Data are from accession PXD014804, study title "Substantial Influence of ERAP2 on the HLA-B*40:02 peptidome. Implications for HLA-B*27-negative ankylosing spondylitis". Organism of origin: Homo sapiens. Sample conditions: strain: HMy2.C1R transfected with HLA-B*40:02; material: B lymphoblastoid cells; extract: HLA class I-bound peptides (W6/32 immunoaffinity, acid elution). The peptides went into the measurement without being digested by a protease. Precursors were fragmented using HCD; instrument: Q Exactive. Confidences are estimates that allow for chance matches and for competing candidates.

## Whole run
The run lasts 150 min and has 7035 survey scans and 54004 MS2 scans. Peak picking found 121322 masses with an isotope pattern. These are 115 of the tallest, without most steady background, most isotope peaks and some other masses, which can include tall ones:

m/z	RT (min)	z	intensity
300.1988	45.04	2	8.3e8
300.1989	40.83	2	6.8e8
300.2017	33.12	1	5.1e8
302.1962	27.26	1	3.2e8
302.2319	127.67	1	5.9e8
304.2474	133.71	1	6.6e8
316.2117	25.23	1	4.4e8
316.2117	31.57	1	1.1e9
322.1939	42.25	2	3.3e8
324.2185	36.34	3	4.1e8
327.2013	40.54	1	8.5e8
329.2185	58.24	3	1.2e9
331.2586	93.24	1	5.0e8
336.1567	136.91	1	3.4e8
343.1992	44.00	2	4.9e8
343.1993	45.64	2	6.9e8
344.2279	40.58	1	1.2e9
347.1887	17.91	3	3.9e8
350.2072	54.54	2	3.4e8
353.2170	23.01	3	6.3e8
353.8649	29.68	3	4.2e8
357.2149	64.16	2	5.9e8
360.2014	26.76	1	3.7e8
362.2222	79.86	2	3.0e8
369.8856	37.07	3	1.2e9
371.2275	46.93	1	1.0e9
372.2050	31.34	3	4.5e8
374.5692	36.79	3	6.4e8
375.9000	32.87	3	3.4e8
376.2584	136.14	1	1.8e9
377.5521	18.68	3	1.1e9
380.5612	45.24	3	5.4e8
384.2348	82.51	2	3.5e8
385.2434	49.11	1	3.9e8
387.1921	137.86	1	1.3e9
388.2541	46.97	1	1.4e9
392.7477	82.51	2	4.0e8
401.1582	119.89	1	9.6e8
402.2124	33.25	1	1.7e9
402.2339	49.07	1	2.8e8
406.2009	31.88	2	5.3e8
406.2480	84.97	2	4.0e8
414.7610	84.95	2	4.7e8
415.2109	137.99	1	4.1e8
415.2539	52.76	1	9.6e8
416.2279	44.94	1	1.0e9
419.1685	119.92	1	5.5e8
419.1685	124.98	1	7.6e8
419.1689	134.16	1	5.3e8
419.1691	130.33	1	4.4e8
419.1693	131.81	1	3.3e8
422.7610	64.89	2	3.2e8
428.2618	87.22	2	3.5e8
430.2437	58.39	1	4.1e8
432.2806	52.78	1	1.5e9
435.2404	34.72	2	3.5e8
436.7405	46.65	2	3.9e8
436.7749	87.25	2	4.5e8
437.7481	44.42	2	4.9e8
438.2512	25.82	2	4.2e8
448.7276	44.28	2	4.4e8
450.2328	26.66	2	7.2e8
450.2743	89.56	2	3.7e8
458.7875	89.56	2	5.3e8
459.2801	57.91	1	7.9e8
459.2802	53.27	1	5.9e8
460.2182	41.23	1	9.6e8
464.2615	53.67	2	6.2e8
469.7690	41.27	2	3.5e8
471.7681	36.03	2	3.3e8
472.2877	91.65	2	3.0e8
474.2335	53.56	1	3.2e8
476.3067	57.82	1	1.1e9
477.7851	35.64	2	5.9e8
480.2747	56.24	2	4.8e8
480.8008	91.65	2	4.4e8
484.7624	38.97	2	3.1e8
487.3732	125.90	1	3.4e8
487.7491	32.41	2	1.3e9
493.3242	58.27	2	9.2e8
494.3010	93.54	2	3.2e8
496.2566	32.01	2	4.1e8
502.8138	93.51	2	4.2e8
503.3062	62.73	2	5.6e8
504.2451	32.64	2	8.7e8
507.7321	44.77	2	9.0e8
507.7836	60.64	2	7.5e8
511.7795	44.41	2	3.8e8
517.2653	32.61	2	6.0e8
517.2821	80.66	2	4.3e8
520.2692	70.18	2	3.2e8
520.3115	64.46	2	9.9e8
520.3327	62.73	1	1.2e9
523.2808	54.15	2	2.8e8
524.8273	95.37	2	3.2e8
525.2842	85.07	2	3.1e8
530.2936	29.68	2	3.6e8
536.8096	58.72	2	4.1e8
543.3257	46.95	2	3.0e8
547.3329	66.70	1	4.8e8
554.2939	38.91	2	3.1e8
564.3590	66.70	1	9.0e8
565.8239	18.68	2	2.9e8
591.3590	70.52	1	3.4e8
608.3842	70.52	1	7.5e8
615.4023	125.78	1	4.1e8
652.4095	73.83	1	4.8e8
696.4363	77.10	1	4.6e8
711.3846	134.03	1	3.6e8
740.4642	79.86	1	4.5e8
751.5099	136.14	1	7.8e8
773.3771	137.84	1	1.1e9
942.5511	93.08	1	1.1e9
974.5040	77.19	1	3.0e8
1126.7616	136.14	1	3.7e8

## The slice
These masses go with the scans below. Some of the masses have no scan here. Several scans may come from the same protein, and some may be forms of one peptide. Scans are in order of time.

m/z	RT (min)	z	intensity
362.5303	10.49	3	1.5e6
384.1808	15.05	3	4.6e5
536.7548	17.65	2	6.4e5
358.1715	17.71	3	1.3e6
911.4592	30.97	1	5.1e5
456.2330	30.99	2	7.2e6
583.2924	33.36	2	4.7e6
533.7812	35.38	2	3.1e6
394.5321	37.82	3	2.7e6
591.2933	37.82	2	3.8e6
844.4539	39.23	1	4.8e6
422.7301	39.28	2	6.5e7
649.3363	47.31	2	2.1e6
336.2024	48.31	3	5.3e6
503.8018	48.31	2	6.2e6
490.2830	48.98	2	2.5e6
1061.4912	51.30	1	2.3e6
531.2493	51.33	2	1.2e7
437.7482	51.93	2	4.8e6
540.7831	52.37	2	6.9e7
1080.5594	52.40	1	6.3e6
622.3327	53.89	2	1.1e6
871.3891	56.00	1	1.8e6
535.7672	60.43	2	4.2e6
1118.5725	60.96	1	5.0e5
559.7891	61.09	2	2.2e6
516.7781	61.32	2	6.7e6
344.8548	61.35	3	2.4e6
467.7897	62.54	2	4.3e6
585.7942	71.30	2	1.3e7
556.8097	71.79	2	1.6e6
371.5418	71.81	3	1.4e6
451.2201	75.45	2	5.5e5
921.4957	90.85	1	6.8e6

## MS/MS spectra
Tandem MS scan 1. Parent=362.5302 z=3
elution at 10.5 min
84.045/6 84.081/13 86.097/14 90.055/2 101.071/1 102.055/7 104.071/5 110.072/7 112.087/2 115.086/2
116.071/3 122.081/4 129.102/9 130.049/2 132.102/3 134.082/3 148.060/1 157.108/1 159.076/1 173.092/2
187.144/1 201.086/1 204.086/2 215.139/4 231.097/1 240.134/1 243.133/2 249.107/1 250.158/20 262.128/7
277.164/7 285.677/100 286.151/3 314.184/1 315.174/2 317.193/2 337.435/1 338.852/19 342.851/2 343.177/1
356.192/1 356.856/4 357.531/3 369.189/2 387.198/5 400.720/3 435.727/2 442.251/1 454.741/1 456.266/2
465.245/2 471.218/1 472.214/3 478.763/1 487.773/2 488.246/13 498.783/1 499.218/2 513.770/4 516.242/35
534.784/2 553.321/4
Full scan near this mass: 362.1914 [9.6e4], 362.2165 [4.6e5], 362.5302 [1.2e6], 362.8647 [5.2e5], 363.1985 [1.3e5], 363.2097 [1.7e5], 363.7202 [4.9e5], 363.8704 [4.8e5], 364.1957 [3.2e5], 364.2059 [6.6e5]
Ions assigned:
90.055 y1+ +A
317.193 y3+ +RA
285.677 y5++ +PR
400.720 y7++ +TE
465.245 y8++ +E
286.151 b2+ +RE
387.198 b3+ +T
516.242 b4+ +E
456.266 y4-NH3+
553.321 y5-NH3+
277.164 y5-NH3++
369.189 b3-H2O+
499.218 b4-NH3+
454.741 b7-NH3++
488.246 a4+
356.856 prec-NH3+++
231.097 int ET
84.045 immonium E-H2O
102.055 immonium E
112.087 immonium R-NH3
Proposed peptide: RETEPRRAA (probable)
From: DNA topoisomerase 2-alpha (TOP2A, P11388)

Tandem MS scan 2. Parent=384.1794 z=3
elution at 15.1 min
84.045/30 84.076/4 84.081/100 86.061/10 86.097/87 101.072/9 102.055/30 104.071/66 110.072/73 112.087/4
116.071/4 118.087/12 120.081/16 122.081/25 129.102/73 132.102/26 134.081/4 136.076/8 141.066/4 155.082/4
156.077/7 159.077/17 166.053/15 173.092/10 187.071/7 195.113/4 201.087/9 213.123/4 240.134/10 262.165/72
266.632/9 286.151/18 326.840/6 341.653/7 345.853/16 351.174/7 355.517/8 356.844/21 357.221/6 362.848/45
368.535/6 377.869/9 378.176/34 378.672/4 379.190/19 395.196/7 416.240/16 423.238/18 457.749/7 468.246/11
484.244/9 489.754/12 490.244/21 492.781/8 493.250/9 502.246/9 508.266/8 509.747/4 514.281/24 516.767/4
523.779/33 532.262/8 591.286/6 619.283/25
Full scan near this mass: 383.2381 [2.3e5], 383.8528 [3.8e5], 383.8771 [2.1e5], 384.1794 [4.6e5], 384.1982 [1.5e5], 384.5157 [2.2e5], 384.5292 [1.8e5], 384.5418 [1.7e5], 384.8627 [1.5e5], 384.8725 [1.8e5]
Ions assigned:
166.053 y1+ +M(+15.99)
395.196 y3+ +TK
532.262 y4+ +H
266.632 y4++
286.151 b2+ +RE
490.244 b4+ +FG
619.283 b5+ +E
378.672 b6++ +H
493.250 b8++ +TK
484.244 b8-H2O++
591.286 a5+
362.848 prec-CH4SO+++
378.176 prec-H2O+++
84.045 immonium E-H2O
84.081 immonium K-NH3
102.055 immonium E
110.072 immonium H
112.087 immonium R-NH3
120.081 immonium F
Proposed peptide: REFGEHTKM(+15.99) (probable)
From: 85/88 kDa calcium-independent phospholipase A2 (PLA2G6, O60733)

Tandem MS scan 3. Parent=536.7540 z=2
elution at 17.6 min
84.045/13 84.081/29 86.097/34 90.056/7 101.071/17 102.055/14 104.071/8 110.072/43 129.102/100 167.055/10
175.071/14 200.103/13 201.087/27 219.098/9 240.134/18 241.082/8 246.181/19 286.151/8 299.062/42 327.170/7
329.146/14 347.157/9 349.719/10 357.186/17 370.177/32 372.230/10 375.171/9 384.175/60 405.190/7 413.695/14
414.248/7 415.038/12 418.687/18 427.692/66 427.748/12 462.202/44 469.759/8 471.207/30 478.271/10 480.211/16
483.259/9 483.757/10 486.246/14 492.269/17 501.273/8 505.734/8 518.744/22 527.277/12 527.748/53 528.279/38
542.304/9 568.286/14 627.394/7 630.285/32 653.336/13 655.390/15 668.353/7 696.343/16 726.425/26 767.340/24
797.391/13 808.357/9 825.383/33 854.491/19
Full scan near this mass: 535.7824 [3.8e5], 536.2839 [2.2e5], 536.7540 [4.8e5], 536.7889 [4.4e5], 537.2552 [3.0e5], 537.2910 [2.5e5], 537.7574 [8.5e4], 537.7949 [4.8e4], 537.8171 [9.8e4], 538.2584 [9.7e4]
Ions assigned:
286.151 b2+ +RE
630.285 b6+
767.340 b7+ +H
384.175 b7++
427.692 b8++ +S
471.207 b9++ +S
375.171 b7-H2O++
418.687 b8-H2O++
462.202 b9-H2O++
527.748 prec-H2O++
84.045 immonium E-H2O
86.097 immonium L/I
102.055 immonium E
110.072 immonium H
Proposed peptide: REGEGTHSSL (probable)
From: Break repair meiotic recombinase recruitment factor 1 (BRME1, Q0VDD7)

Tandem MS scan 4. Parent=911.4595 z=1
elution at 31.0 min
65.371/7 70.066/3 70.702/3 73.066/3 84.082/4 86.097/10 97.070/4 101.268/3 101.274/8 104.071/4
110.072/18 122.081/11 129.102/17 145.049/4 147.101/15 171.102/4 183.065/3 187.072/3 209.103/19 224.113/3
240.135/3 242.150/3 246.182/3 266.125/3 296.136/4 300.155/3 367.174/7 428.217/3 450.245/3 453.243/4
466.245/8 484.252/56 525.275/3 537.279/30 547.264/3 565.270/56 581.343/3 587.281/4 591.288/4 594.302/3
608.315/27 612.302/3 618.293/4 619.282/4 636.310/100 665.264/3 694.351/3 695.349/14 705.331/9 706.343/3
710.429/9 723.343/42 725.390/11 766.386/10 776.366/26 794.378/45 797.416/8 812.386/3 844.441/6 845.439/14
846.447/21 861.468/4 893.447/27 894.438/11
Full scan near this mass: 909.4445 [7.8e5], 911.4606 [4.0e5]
Ions assigned:
484.252 y5+
612.302 y6+ +Q
725.390 y7+ +L
187.072 b2+ +GE
300.155 b3+ +L
428.217 b4+ +Q
565.270 b5+ +H
636.310 b6+ +A
723.343 b7+ +S
794.378 b8+ +A
466.245 y5-H2O+
594.302 y6-H2O+
547.264 b5-H2O+
618.293 b6-H2O+
619.282 b6-NH3+
705.331 b7-H2O+
776.366 b8-H2O+
537.279 a5+
608.315 a6+
695.349 a7+
766.386 a8+
893.447 prec-H2O+
894.438 prec-NH3+
209.103 int HA
242.150 int LQ
266.125 int QH
296.136 int HAS
367.174 int HASA
450.245 int LQHA
86.097 immonium L/I
110.072 immonium H
Proposed peptide: GELQHASAV (secure)
From: Mitotic checkpoint serine/threonine-protein kinase BUB1 (BUB1, O43683)

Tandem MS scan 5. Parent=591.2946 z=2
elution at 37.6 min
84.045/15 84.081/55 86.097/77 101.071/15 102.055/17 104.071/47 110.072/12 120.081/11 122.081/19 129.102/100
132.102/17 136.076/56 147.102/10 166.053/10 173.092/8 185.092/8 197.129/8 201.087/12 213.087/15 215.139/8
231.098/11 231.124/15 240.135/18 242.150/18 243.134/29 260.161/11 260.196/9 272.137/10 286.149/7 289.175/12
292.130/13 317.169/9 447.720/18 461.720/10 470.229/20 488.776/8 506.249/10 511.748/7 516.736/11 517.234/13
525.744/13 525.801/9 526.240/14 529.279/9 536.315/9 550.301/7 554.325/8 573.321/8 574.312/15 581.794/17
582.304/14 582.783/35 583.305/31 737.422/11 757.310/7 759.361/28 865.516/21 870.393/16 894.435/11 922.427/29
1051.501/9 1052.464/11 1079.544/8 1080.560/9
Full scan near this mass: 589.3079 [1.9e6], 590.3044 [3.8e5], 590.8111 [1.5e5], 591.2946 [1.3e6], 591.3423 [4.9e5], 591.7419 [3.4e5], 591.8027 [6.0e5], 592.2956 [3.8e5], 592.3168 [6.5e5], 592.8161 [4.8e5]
Ions assigned:
132.102 y1+ +L
260.161 y2+ +Q
286.149 b2+ +RE
529.279 b4+ +KD
759.361 b6+ +TE
922.427 b7+ +Y
461.720 b7++
525.744 b8++ +Q
242.150 y2-H2O+
243.134 y2-NH3+
516.736 b8-H2O++
517.234 b8-NH3++
894.435 a7+
582.783 prec-NH3++
84.045 immonium E-H2O
84.081 immonium K-NH3
86.097 immonium L/I
101.071 immonium Q
102.055 immonium E
136.076 immonium Y
Proposed peptide: REKDTEYQL (secure)
From: TBC domain-containing protein kinase-like protein (TBCK, Q8TEA7)

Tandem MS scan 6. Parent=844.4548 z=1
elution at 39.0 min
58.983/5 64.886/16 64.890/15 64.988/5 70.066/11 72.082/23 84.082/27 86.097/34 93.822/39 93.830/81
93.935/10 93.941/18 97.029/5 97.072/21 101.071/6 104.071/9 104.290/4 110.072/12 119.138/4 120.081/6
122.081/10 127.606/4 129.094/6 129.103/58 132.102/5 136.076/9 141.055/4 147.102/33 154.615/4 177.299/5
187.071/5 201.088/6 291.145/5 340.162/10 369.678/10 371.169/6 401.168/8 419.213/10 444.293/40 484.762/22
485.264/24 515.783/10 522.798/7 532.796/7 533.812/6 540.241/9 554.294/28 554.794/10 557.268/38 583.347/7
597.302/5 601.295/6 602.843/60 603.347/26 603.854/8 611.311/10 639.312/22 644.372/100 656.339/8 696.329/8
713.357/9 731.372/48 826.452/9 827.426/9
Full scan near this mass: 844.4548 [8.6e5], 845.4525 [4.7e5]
Ions assigned:
132.102 y1+ +L
444.293 y4+ +RVG
644.372 y6+ +AE
201.088 b2+ +AE
401.168 b4+ +AE
557.268 b5+ +R
656.339 b6+ +V
713.357 b7+ +G
540.241 b5-NH3+
639.312 b6-NH3+
696.329 b7-NH3+
827.426 prec-NH3+
72.082 immonium V
86.097 immonium L/I
Proposed peptide: AEAERVGL (secure)
From: DNA topoisomerase 2-alpha (TOP2A, P11388)

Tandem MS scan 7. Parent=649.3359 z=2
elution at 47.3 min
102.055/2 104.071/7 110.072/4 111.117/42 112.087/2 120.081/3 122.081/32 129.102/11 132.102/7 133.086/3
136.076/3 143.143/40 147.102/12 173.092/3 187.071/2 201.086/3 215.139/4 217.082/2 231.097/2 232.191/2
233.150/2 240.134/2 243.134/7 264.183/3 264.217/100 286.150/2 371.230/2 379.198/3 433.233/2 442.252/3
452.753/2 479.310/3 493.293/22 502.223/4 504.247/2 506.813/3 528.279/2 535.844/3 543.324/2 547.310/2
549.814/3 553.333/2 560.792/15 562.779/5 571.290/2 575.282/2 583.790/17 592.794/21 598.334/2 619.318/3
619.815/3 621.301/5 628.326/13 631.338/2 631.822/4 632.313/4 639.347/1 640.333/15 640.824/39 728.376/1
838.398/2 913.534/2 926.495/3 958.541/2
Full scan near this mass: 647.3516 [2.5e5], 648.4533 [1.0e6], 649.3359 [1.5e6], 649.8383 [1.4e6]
Ions assigned:
132.102 y1+ +L
598.334 y4+ +FYR
286.150 b2+ +RE
442.252 b3+ +R
571.290 b4+ +E
583.790 b8++
640.333 prec-H2O++
640.824 prec-NH3++
102.055 immonium E
112.087 immonium R-NH3
120.081 immonium F
136.076 immonium Y
Proposed peptide: REREEFYRL (probable)
From: V-type proton ATPase subunit D (ATP6V1D, Q9Y5K8)

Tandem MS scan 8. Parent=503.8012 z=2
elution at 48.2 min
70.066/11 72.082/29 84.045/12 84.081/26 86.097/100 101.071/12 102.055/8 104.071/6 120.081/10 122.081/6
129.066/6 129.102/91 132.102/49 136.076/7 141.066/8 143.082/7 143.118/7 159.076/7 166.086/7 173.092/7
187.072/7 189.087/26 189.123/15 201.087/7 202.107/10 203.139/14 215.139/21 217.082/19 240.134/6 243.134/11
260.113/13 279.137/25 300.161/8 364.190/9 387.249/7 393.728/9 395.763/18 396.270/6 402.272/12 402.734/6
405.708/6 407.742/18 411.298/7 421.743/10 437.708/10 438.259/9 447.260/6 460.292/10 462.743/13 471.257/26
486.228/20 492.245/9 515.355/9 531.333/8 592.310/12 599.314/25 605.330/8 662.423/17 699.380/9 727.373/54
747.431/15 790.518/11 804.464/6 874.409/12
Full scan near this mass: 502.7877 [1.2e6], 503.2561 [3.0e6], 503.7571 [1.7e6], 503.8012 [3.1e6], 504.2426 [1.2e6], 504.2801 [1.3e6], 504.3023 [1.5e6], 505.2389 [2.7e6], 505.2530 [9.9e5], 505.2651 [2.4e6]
Ions assigned:
132.102 y1+ +I
203.139 y2+ +A
402.272 y4+ +KA
515.355 y5+ +I
662.423 y6+ +F
790.518 y7+ +K
395.763 y7++
217.082 b2+ +SE
492.245 b4+ +KF
605.330 b5+ +I
804.464 b7+ +KA
402.734 b7++
387.249 y7-NH3++
393.728 b7-H2O++
189.087 a2+
460.292 int FIKA
84.045 immonium E-H2O
84.081 immonium K-NH3
86.097 immonium L/I
102.055 immonium E
120.081 immonium F
Proposed peptide: SEKFIKAAI (secure)
From: DNA topoisomerase 2-alpha (TOP2A, P11388)

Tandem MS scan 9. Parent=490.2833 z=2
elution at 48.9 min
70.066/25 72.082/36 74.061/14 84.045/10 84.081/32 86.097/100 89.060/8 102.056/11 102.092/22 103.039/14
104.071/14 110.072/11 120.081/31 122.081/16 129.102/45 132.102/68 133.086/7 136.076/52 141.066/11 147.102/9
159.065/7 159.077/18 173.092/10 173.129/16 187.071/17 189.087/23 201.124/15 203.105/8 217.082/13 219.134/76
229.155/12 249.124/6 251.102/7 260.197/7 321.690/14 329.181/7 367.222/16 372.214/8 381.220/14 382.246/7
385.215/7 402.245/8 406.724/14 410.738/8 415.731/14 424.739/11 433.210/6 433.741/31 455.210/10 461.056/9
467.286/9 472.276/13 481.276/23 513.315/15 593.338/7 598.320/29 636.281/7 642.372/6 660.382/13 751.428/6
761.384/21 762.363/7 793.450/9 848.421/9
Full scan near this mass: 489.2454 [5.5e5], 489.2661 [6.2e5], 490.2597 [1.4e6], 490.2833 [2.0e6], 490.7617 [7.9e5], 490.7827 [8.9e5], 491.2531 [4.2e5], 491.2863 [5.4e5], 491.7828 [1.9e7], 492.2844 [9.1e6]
Ions assigned:
132.102 y1+ +L
219.134 y2+ +S
385.215 b3+ +REV
513.315 b4+ +K
660.382 b5+ +F
381.220 b6++ +T
424.739 b7++ +S
201.124 y2-H2O+
642.372 b5-H2O+
321.690 b5-H2O++
372.214 b6-H2O++
415.731 b7-H2O++
481.276 prec-H2O++
189.087 int TS
249.124 int FT
72.082 immonium V
74.061 immonium T
84.045 immonium E-H2O
84.081 immonium K-NH3
86.097 immonium L/I
102.056 immonium E
120.081 immonium F
Proposed peptide: REVKFTSL (probable)
From: Membrane cofactor protein (CD46, P15529)
Probably mixed in: KEAPTAYSL (2+, m/z 490.26): b3+ 329.181, b6+ 598.320, b7+ 761.384, b8+ 848.421

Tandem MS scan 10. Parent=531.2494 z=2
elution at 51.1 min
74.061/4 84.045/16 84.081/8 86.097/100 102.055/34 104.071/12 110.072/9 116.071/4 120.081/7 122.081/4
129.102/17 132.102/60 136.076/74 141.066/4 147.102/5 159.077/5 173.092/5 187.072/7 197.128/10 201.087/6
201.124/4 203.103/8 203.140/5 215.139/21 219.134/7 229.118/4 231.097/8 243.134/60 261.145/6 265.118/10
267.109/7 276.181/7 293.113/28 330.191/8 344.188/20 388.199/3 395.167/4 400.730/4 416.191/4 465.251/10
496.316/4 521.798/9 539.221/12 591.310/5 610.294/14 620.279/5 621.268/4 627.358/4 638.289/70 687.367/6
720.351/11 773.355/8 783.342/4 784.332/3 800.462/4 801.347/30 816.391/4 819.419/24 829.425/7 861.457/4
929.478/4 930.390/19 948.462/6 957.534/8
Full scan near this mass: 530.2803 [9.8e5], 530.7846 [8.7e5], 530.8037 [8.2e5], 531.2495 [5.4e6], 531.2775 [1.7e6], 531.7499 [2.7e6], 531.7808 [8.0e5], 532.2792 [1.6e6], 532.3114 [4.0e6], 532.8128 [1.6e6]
Ions assigned:
132.102 y1+ +L
261.145 y2+ +E
267.109 b2+ +HE
395.167 b3+ +Q
539.221 b5+ +SG
638.289 b6+ +V
801.347 b7+ +Y
930.390 b8+ +E
243.134 y2-H2O+
620.279 b6-H2O+
621.268 b6-NH3+
783.342 b7-H2O+
784.332 b7-NH3+
610.294 a6+
773.355 a7+
265.118 int YE-CO
293.113 int YE
84.045 immonium E-H2O
86.097 immonium L/I
102.055 immonium E
110.072 immonium H
136.076 immonium Y
Proposed peptide: HEQSGVYEL (secure)
From: Angiopoietin-related protein 6 (ANGPTL6, Q8NI99)

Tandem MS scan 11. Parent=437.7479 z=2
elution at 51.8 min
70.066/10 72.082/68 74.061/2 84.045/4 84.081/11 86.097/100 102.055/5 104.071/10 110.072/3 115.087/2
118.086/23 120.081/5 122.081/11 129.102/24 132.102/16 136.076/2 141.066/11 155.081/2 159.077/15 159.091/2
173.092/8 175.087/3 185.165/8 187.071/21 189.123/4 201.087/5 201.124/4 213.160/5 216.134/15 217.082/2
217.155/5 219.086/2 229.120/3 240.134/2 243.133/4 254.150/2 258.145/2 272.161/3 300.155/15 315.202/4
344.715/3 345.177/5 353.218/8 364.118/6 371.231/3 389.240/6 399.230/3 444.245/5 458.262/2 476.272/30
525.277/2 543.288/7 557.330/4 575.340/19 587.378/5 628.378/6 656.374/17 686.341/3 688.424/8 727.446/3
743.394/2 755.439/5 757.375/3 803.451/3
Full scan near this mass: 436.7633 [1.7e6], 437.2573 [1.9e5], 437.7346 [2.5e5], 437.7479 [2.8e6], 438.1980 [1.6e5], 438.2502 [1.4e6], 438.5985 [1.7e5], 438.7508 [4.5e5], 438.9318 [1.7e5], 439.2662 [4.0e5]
Ions assigned:
132.102 y1+ +L
389.240 y3+ +KE
476.272 y4+ +S
575.340 y5+ +V
688.424 y6+ +L
344.715 y6++
803.451 y7+ +D
187.071 b2+ +AD
300.155 b3+ +L
743.394 b7+
243.133 y2-H2O+
371.231 y3-H2O+
458.262 y4-H2O+
557.330 y5-H2O+
159.077 a2+
272.161 a3+
185.165 int LV-CO
201.124 int DL-CO
213.160 int LV
216.134 int SK
229.120 int DL
240.134 int KE-H2O
258.145 int KE
315.202 int VSK
345.177 int SKE
444.245 int VSKE
72.082 immonium V
84.045 immonium E-H2O
84.081 immonium K-NH3
86.097 immonium L/I
102.055 immonium E
Proposed peptide: ADLVSKEL (secure)
From: General transcription and DNA repair factor IIH helicase subunit XPD (ERCC2, P18074)

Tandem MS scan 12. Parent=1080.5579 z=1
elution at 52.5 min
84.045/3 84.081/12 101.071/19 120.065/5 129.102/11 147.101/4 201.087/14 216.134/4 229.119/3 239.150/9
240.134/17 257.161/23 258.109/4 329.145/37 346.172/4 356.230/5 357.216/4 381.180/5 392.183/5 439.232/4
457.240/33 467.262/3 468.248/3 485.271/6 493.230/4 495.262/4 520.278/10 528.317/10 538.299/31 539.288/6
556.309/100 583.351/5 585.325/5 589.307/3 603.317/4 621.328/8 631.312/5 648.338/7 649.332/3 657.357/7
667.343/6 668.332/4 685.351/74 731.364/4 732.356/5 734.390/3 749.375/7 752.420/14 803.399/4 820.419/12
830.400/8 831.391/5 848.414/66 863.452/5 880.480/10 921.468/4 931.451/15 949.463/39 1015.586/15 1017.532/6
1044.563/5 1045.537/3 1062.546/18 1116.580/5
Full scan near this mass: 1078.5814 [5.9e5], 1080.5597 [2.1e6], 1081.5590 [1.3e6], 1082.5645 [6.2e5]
Ions assigned:
752.420 y6+
880.480 y7+ +Q
201.087 b2+ +AE
329.145 b3+ +Q
457.240 b4+ +K
556.309 b5+ +V
685.351 b6+ +E
848.414 b7+ +Y
949.463 b8+ +T
863.452 y7-NH3+
439.232 b4-H2O+
538.299 b5-H2O+
539.288 b5-NH3+
667.343 b6-H2O+
830.400 b7-H2O+
831.391 b7-NH3+
931.451 b8-H2O+
528.317 a5+
657.357 a6+
820.419 a7+
921.468 a8+
1062.546 prec-H2O+
229.119 int VE
257.161 int QK
258.109 int EQ
356.230 int QKV
357.216 int KVE
392.183 int VEY
485.271 int EQKV
493.230 int VEYT
520.278 int KVEY
84.045 immonium E-H2O
84.081 immonium K-NH3
101.071 immonium Q
Proposed peptide: AEQKVEYTL (secure)
From: Eukaryotic translation initiation factor 4 gamma 1 (EIF4G1, Q04637)

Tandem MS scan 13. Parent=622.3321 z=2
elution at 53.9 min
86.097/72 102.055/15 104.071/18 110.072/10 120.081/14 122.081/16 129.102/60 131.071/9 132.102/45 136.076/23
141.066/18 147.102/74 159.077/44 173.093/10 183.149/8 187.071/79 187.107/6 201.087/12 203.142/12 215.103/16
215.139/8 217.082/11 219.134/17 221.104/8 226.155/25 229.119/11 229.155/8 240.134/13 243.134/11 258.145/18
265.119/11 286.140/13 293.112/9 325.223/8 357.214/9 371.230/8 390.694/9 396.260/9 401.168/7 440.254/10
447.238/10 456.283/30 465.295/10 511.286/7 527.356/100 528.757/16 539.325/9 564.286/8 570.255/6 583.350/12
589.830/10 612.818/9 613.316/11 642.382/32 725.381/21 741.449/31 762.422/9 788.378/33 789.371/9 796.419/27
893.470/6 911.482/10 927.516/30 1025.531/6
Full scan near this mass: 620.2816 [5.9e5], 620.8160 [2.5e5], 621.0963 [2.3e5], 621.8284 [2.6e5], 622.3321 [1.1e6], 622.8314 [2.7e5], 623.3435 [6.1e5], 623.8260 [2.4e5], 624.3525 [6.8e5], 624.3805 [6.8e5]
Ions assigned:
132.102 y1+ +L
219.134 y2+ +S
788.378 y8+
258.145 b2+ +KE
357.214 b3+ +V
456.283 b4+ +V
725.381 b7+ +PGD
911.482 b9+ +SV
1025.531 b10+ +N
240.134 b2-H2O+
893.470 b9-H2O+
447.238 b9-H2O++
570.255 int PGDSVN
86.097 immonium L/I
102.055 immonium E
Proposed peptide: KEVVPGDSVNSL (secure)
From: Patatin-like phospholipase domain-containing protein 6 (PNPLA6, Q8IY17)

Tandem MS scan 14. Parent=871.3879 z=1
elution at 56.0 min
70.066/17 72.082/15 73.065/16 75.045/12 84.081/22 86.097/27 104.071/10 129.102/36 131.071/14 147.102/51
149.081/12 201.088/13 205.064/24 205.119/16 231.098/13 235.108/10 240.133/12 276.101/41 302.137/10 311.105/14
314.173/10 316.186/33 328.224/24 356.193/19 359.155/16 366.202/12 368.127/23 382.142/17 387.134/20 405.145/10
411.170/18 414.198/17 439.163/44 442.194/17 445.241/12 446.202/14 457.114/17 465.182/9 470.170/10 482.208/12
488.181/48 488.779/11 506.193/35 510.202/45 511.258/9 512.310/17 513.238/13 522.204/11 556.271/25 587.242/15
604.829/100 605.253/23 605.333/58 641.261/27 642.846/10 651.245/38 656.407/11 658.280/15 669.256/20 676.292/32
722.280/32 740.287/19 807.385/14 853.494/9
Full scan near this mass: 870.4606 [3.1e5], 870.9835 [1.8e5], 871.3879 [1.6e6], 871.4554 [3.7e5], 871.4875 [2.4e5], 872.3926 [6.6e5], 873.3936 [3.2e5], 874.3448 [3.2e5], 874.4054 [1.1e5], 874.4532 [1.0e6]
Ions assigned:
366.202 y3+ +YAL
513.238 y4+ +M(+15.99)
231.098 b2+ +TE
302.137 b3+ +A
359.155 b4+ +G
506.193 b5+ +M(+15.99)
669.256 b6+ +Y
740.287 b7+ +A
442.194 b5-CH4SO+
488.181 b5-H2O+
605.253 b6-CH4SO+
651.245 b6-H2O+
676.292 b7-CH4SO+
722.280 b7-H2O+
641.261 a6+
807.385 prec-CH4SO+
276.101 int AGM(+15.99)
368.127 int GM(+15.99)Y
382.142 int M(+15.99)YA
405.145 int EAGM(+15.99)
439.163 int AGM(+15.99)Y
86.097 immonium L/I
Proposed peptide: TEAGM(+15.99)YAL (secure)
From: 26S proteasome regulatory subunit 8 (PSMC5, P62195)

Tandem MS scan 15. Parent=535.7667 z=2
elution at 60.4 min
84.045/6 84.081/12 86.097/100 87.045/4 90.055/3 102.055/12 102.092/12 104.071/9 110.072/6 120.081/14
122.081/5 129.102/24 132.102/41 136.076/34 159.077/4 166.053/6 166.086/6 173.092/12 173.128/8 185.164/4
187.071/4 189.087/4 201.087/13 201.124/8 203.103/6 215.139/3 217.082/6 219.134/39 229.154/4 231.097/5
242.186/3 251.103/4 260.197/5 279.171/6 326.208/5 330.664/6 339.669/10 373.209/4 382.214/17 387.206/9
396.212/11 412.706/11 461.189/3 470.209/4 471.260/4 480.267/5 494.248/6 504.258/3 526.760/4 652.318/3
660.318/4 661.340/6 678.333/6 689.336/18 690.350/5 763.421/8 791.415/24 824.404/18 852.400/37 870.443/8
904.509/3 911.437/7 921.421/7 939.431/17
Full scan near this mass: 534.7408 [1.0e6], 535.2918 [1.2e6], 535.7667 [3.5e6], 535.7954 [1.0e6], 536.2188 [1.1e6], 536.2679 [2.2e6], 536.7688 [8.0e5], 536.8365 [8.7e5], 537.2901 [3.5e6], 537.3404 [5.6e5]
Ions assigned:
132.102 y1+ +L
219.134 y2+ +S
870.443 y8+
201.087 b2+ +AE
504.258 b4+ +FR
689.336 b7+ +GGA
852.400 b8+ +Y
939.431 b9+ +S
201.124 y2-H2O+
921.421 b9-H2O+
173.092 a2+
661.340 a7+
824.404 a8+
911.437 a9+
526.760 prec-H2O++
251.103 int YS
84.045 immonium E-H2O
86.097 immonium L/I
102.055 immonium E
120.081 immonium F
136.076 immonium Y
Proposed peptide: AEFRGGAYSL (secure)
From: Angiopoietin-related protein 6 (ANGPTL6, Q8NI99)

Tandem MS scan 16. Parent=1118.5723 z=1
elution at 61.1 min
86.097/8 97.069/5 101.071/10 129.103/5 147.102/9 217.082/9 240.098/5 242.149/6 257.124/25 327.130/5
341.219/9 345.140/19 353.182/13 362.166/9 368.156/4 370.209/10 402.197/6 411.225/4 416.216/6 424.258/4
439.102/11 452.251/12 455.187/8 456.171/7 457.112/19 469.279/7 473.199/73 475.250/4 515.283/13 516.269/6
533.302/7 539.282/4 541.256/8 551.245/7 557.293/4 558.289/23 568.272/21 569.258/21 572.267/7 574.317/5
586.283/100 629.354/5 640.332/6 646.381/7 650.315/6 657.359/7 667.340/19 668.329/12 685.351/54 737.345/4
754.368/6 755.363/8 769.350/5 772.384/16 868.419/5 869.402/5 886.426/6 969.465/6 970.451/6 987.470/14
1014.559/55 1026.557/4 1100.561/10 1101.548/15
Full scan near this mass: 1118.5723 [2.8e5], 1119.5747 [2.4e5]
Ions assigned:
646.381 y6+
217.082 b2+ +SE
345.140 b3+ +Q
473.199 b4+ +Q
586.283 b5+ +I
685.351 b6+ +V
772.384 b7+ +S
886.426 b8+ +N
987.470 b9+ +T
416.216 y4-H2O+
515.283 y5-H2O+
516.269 y5-NH3+
629.354 y6-NH3+
568.272 b5-H2O+
569.258 b5-NH3+
667.340 b6-H2O+
668.329 b6-NH3+
754.368 b7-H2O+
755.363 b7-NH3+
868.419 b8-H2O+
869.402 b8-NH3+
969.465 b9-H2O+
970.451 b9-NH3+
558.289 a5+
657.359 a6+
1100.561 prec-H2O+
1101.548 prec-NH3+
242.149 int QI
257.124 int QQ
341.219 int QIV
370.209 int QQI
402.197 int VSNT
469.279 int QQIV
86.097 immonium L/I
101.071 immonium Q
Proposed peptide: SEQQIVSNTL (secure)
From: Eukaryotic translation initiation factor 4 gamma 1 (EIF4G1, Q04637)

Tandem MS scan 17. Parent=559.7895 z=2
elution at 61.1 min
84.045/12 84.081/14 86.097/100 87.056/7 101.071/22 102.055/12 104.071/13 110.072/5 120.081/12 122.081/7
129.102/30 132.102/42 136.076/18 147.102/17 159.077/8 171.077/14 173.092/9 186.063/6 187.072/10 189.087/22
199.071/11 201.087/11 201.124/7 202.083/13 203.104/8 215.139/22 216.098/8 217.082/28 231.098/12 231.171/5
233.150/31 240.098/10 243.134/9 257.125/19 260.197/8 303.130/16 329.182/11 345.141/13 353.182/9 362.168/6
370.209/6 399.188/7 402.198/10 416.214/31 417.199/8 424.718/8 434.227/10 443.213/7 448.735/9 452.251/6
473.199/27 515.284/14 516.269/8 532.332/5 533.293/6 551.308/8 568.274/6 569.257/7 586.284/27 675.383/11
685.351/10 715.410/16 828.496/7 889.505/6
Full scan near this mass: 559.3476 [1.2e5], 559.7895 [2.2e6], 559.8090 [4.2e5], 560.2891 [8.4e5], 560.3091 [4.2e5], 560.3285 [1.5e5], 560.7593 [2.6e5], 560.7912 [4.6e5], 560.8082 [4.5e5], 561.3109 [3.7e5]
Same neutral mass as scan 16, in a different charge state and at about the same time. Recurring here: scan 16's b2+, b3+, b4+, b5+ and b6+.
Ions assigned:
132.102 y1+ +L
233.150 y2+ +T
434.227 y4+ +SN
533.293 y5+ +V
217.082 b2+ +SE
345.141 b3+ +Q
473.199 b4+ +Q
586.284 b5+ +I
685.351 b6+ +V
215.139 y2-H2O+
329.182 y3-H2O+
416.214 y4-H2O+
417.199 y4-NH3+
515.284 y5-H2O+
516.269 y5-NH3+
199.071 b2-H2O+
568.274 b5-H2O+
569.257 b5-NH3+
189.087 a2+
202.083 int SN
216.098 int NT
257.125 int QQ
303.130 int SNT
370.209 int QQI
402.198 int VSNT
84.045 immonium E-H2O
86.097 immonium L/I
87.056 immonium N
101.071 immonium Q
102.055 immonium E
Proposed peptide: SEQQIVSNTL (secure)
From: Eukaryotic translation initiation factor 4 gamma 1 (EIF4G1, Q04637)

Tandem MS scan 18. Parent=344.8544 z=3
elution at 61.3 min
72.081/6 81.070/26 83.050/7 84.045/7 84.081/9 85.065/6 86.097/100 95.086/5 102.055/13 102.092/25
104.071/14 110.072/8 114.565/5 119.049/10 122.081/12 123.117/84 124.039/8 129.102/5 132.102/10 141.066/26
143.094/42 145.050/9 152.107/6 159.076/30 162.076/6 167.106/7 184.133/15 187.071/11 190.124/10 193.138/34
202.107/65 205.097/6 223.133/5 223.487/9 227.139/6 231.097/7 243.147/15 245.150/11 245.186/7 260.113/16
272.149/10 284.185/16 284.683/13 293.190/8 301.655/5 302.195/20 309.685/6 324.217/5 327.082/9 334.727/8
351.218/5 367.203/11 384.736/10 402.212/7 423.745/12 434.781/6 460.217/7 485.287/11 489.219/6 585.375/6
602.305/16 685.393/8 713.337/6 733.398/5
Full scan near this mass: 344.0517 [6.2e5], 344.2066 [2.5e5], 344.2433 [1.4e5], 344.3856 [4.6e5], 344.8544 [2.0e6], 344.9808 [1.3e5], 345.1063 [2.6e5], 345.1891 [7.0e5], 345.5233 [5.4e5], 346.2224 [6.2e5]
Ions assigned:
132.102 y1+ +L
245.186 y2+ +I
733.398 y6+
367.203 y6++
423.745 y7++ +I
187.071 b2+ +GE
159.076 a2+
489.219 int DHVH
72.081 immonium V
84.045 immonium E-H2O
86.097 immonium L/I
102.055 immonium E
110.072 immonium H
Proposed peptide: GEIDHVHIL (secure)
From: BTB/POZ domain-containing protein 9 (BTBD9, Q96Q07)

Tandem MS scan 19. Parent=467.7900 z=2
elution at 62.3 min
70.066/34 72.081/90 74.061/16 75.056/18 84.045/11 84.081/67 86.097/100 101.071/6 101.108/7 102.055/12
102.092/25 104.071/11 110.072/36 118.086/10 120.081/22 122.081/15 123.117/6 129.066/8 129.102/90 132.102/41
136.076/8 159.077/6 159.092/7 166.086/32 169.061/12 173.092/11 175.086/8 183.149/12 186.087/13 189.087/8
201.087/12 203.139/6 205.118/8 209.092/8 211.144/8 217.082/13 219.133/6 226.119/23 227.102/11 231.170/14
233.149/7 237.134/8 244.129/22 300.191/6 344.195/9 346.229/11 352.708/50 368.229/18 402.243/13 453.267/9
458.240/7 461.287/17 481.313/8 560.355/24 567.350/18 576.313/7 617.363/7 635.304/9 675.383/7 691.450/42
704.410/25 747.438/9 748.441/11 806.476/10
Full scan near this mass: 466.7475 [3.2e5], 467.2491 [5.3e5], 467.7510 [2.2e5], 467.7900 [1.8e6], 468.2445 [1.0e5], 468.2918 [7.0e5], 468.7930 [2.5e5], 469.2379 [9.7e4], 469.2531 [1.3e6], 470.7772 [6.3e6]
Ions assigned:
132.102 y1+ +L
231.170 y2+ +V
368.229 y3+ +H
481.313 y4+ +L
691.450 y6+ +PI
346.229 y6++
806.476 y7+ +D
244.129 b2+ +KD
567.350 b5+ +PIL
704.410 b6+ +H
352.708 b6++
402.243 b7++ +V
226.119 b2-H2O+
227.102 b2-NH3+
344.195 b6-NH3++
101.108 a1+
183.149 int PI-CO
211.144 int PI
237.134 int HV
461.287 int PILH
560.355 int PILHV
70.066 immonium P
72.081 immonium V
84.081 immonium K-NH3
86.097 immonium L/I
110.072 immonium H
Proposed peptide: KDPILHVL (secure)
From: Methyltransferase-like 26 (METTL26, Q96S19)

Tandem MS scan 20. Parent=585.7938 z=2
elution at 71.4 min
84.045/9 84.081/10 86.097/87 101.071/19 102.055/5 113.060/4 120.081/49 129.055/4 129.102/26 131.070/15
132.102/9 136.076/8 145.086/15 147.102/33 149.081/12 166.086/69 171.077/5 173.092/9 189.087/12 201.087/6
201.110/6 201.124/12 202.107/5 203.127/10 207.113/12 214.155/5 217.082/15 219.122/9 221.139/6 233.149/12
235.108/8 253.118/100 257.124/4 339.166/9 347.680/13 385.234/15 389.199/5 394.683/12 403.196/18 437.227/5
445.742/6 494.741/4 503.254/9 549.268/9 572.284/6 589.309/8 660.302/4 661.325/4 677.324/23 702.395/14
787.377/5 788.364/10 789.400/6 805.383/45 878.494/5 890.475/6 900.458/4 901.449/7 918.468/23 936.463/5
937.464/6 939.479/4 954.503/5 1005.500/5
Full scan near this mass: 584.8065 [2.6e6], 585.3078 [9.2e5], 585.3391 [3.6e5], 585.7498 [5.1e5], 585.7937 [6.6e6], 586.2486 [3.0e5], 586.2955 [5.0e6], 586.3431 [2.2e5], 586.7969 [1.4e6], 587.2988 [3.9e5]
Ions assigned:
166.086 y1+ +F
253.118 y2+ +S
954.503 y8+
217.082 b2+ +SE
549.268 b5+ +KGF
677.324 b6+ +Q
339.166 b6++
805.383 b7+ +Q
403.196 b7++
918.468 b8+ +I
1005.500 b9+ +S
503.254 b9++
235.108 y2-H2O+
660.302 b6-NH3+
787.377 b7-H2O+
788.364 b7-NH3+
394.683 b7-NH3++
900.458 b8-H2O+
901.449 b8-NH3+
494.741 b9-NH3++
189.087 a2+
890.475 a8+
201.124 int IS
257.124 int QQ
84.045 immonium E-H2O
84.081 immonium K-NH3
86.097 immonium L/I
101.071 immonium Q
102.055 immonium E
120.081 immonium F
Proposed peptide: SEKGFQQISF (secure)
From: DNA topoisomerase 2-alpha (TOP2A, P11388) (or a close relative)

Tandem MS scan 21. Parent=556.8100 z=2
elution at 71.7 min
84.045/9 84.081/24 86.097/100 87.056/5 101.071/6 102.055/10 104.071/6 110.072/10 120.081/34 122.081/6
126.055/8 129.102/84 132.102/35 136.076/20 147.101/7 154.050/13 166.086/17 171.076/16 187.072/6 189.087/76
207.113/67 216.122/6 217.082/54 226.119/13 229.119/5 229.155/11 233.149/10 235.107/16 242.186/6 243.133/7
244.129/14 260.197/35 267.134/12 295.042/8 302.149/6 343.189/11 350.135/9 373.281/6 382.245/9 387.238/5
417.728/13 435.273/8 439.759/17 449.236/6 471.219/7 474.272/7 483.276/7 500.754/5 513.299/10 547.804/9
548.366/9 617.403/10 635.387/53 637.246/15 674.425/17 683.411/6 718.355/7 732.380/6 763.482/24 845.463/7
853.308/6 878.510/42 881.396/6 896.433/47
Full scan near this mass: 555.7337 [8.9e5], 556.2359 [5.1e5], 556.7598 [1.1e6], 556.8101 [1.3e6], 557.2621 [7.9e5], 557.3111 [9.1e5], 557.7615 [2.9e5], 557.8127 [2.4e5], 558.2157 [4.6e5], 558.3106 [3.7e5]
Ions assigned:
166.086 y1+ +F
435.273 y3+ +RI
635.387 y5+ +SI
763.482 y6+ +K
382.245 y6++
878.510 y7+ +D
439.759 y7++
513.299 y8++ +F
235.107 b2+ +SF
350.135 b3+ +D
417.728 b7++
474.272 b8++ +I
207.113 a2+
547.804 prec-H2O++
84.081 immonium K-NH3
86.097 immonium L/I
120.081 immonium F
Proposed peptide: SFDKSIRIF (secure)
From: DDB1- and CUL4-associated factor 13 (DCAF13, Q9NV06)

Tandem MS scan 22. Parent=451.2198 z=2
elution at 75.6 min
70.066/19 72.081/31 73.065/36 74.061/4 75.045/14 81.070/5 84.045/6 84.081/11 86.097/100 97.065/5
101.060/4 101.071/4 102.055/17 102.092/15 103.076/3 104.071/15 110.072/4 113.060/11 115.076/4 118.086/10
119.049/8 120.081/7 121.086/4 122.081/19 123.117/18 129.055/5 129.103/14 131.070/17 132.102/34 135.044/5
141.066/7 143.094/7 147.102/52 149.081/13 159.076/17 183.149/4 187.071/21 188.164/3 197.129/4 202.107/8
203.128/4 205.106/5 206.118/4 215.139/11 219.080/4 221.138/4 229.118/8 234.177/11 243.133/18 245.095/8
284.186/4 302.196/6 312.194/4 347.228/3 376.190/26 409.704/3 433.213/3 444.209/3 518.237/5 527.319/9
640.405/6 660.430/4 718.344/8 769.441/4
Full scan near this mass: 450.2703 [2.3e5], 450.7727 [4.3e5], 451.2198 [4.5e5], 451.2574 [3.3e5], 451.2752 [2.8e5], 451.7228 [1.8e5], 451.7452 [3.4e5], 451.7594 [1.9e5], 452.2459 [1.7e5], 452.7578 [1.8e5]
Ions assigned:
132.102 y1+ +L
376.190 y3+ +PM(+15.99)
187.071 b2+ +GE
215.139 y2-CH4SO+
312.194 y3-CH4SO+
159.076 a2+
70.066 immonium P
84.045 immonium E-H2O
86.097 immonium L/I
102.055 immonium E
Proposed peptide: GEEPLPM(+15.99)L (favoured)
From: DNA topoisomerase 2-alpha (TOP2A, P11388), if the peptide is right

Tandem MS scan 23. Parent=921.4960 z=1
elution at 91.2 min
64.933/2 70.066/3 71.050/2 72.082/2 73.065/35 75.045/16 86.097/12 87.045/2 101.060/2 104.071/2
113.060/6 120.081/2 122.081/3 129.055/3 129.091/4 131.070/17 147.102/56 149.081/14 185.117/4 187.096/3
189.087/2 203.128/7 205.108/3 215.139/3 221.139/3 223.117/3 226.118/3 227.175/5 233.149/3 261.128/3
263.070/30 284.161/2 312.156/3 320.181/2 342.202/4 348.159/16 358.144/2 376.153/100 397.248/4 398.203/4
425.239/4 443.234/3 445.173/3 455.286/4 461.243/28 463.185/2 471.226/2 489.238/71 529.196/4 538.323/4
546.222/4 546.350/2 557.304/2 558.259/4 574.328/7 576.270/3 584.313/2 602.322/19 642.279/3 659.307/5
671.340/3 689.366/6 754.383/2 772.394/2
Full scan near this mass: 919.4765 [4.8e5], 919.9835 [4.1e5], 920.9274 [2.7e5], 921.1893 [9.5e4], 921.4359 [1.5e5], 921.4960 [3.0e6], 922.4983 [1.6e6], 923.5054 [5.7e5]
Ions assigned:
233.149 y2+ +TL
320.181 y3+ +S
546.350 y5+ +II
263.070 b2+ +M(+15.99)D
376.153 b3+ +L
489.238 b4+ +I
602.322 b5+ +I
215.139 y2-H2O+
312.156 b3-CH4SO+
425.239 b4-CH4SO+
471.226 b4-H2O+
538.323 b5-CH4SO+
584.313 b5-H2O+
671.340 b6-H2O+
772.394 b7-H2O+
348.159 a3+
461.243 a4+
574.328 a5+
189.087 int ST
227.175 int LI
342.202 int DLI
455.286 int DLII
86.097 immonium L/I
Proposed peptide: M(+15.99)DLIISTL (secure)
From: Proteasome assembly chaperone 2 (PSMG2, Q969U7)

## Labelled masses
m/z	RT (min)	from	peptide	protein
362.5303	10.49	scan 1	RETEPRRAA	TOP2A
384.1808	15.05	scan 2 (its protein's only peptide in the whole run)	REFGEHTKM(+15.99)	PLA2G6 (rests on one peptide)
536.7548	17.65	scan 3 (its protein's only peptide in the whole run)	REGEGTHSSL	BRME1 (rests on one peptide)
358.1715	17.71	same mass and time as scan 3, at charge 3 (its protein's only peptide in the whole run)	REGEGTHSSL	BRME1 (rests on one peptide)
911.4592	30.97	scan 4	GELQHASAV	BUB1
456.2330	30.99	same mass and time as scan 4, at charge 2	GELQHASAV	BUB1
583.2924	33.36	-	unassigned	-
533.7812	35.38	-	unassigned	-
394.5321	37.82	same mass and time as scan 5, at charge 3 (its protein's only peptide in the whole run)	REKDTEYQL	TBCK (rests on one peptide)
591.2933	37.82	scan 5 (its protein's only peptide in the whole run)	REKDTEYQL	TBCK (rests on one peptide)
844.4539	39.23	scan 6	AEAERVGL	TOP2A
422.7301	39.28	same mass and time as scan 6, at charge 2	AEAERVGL	TOP2A
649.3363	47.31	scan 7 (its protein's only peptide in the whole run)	REREEFYRL	ATP6V1D (rests on one peptide)
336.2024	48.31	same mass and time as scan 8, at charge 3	SEKFIKAAI	TOP2A
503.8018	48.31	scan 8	SEKFIKAAI	TOP2A
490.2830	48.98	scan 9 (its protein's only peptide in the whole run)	REVKFTSL	CD46 (rests on one peptide)
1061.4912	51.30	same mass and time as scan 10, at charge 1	HEQSGVYEL	ANGPTL6
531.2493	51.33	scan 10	HEQSGVYEL	ANGPTL6
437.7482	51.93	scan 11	ADLVSKEL	ERCC2
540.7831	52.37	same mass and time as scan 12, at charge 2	AEQKVEYTL	EIF4G1
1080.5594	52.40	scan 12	AEQKVEYTL	EIF4G1
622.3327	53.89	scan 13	KEVVPGDSVNSL	PNPLA6
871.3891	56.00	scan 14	TEAGM(+15.99)YAL	PSMC5
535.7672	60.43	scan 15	AEFRGGAYSL	ANGPTL6
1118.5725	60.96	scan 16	SEQQIVSNTL	EIF4G1
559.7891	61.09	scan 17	SEQQIVSNTL	EIF4G1
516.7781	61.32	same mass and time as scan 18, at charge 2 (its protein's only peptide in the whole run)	GEIDHVHIL	BTBD9 (rests on one peptide)
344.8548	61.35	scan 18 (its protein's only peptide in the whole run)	GEIDHVHIL	BTBD9 (rests on one peptide)
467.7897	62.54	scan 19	KDPILHVL	METTL26
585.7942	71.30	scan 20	SEKGFQQISF	TOP2A (or a close relative)
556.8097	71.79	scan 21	SFDKSIRIF	DCAF13
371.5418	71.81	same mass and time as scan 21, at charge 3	SFDKSIRIF	DCAF13
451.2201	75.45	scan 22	GEEPLPM(+15.99)L (uncertain)	TOP2A, if the peptide is right
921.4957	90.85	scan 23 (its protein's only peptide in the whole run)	M(+15.99)DLIISTL	PSMG2 (rests on one peptide)

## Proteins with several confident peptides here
- Scans 1, 6, 8 and 20: 4 peptides of DNA topoisomerase 2-alpha (TOP2A, P11388). These scans cover residues 304-313, 395-403, 978-985 and 1313-1321 of its 1531 residues. 1 of the peptides could also come from a close relative. Scan 22 may belong here too.
- Scans 10 and 15: 2 peptides of Angiopoietin-related protein 6 (ANGPTL6, Q8NI99). These scans cover residues 268-276 and 449-458 of its 470 residues.
- Scans 12, 16 and 17: 2 peptides of Eukaryotic translation initiation factor 4 gamma 1 (EIF4G1, Q04637). These scans cover residues 1418-1426 and 1469-1478 of its 1599 residues.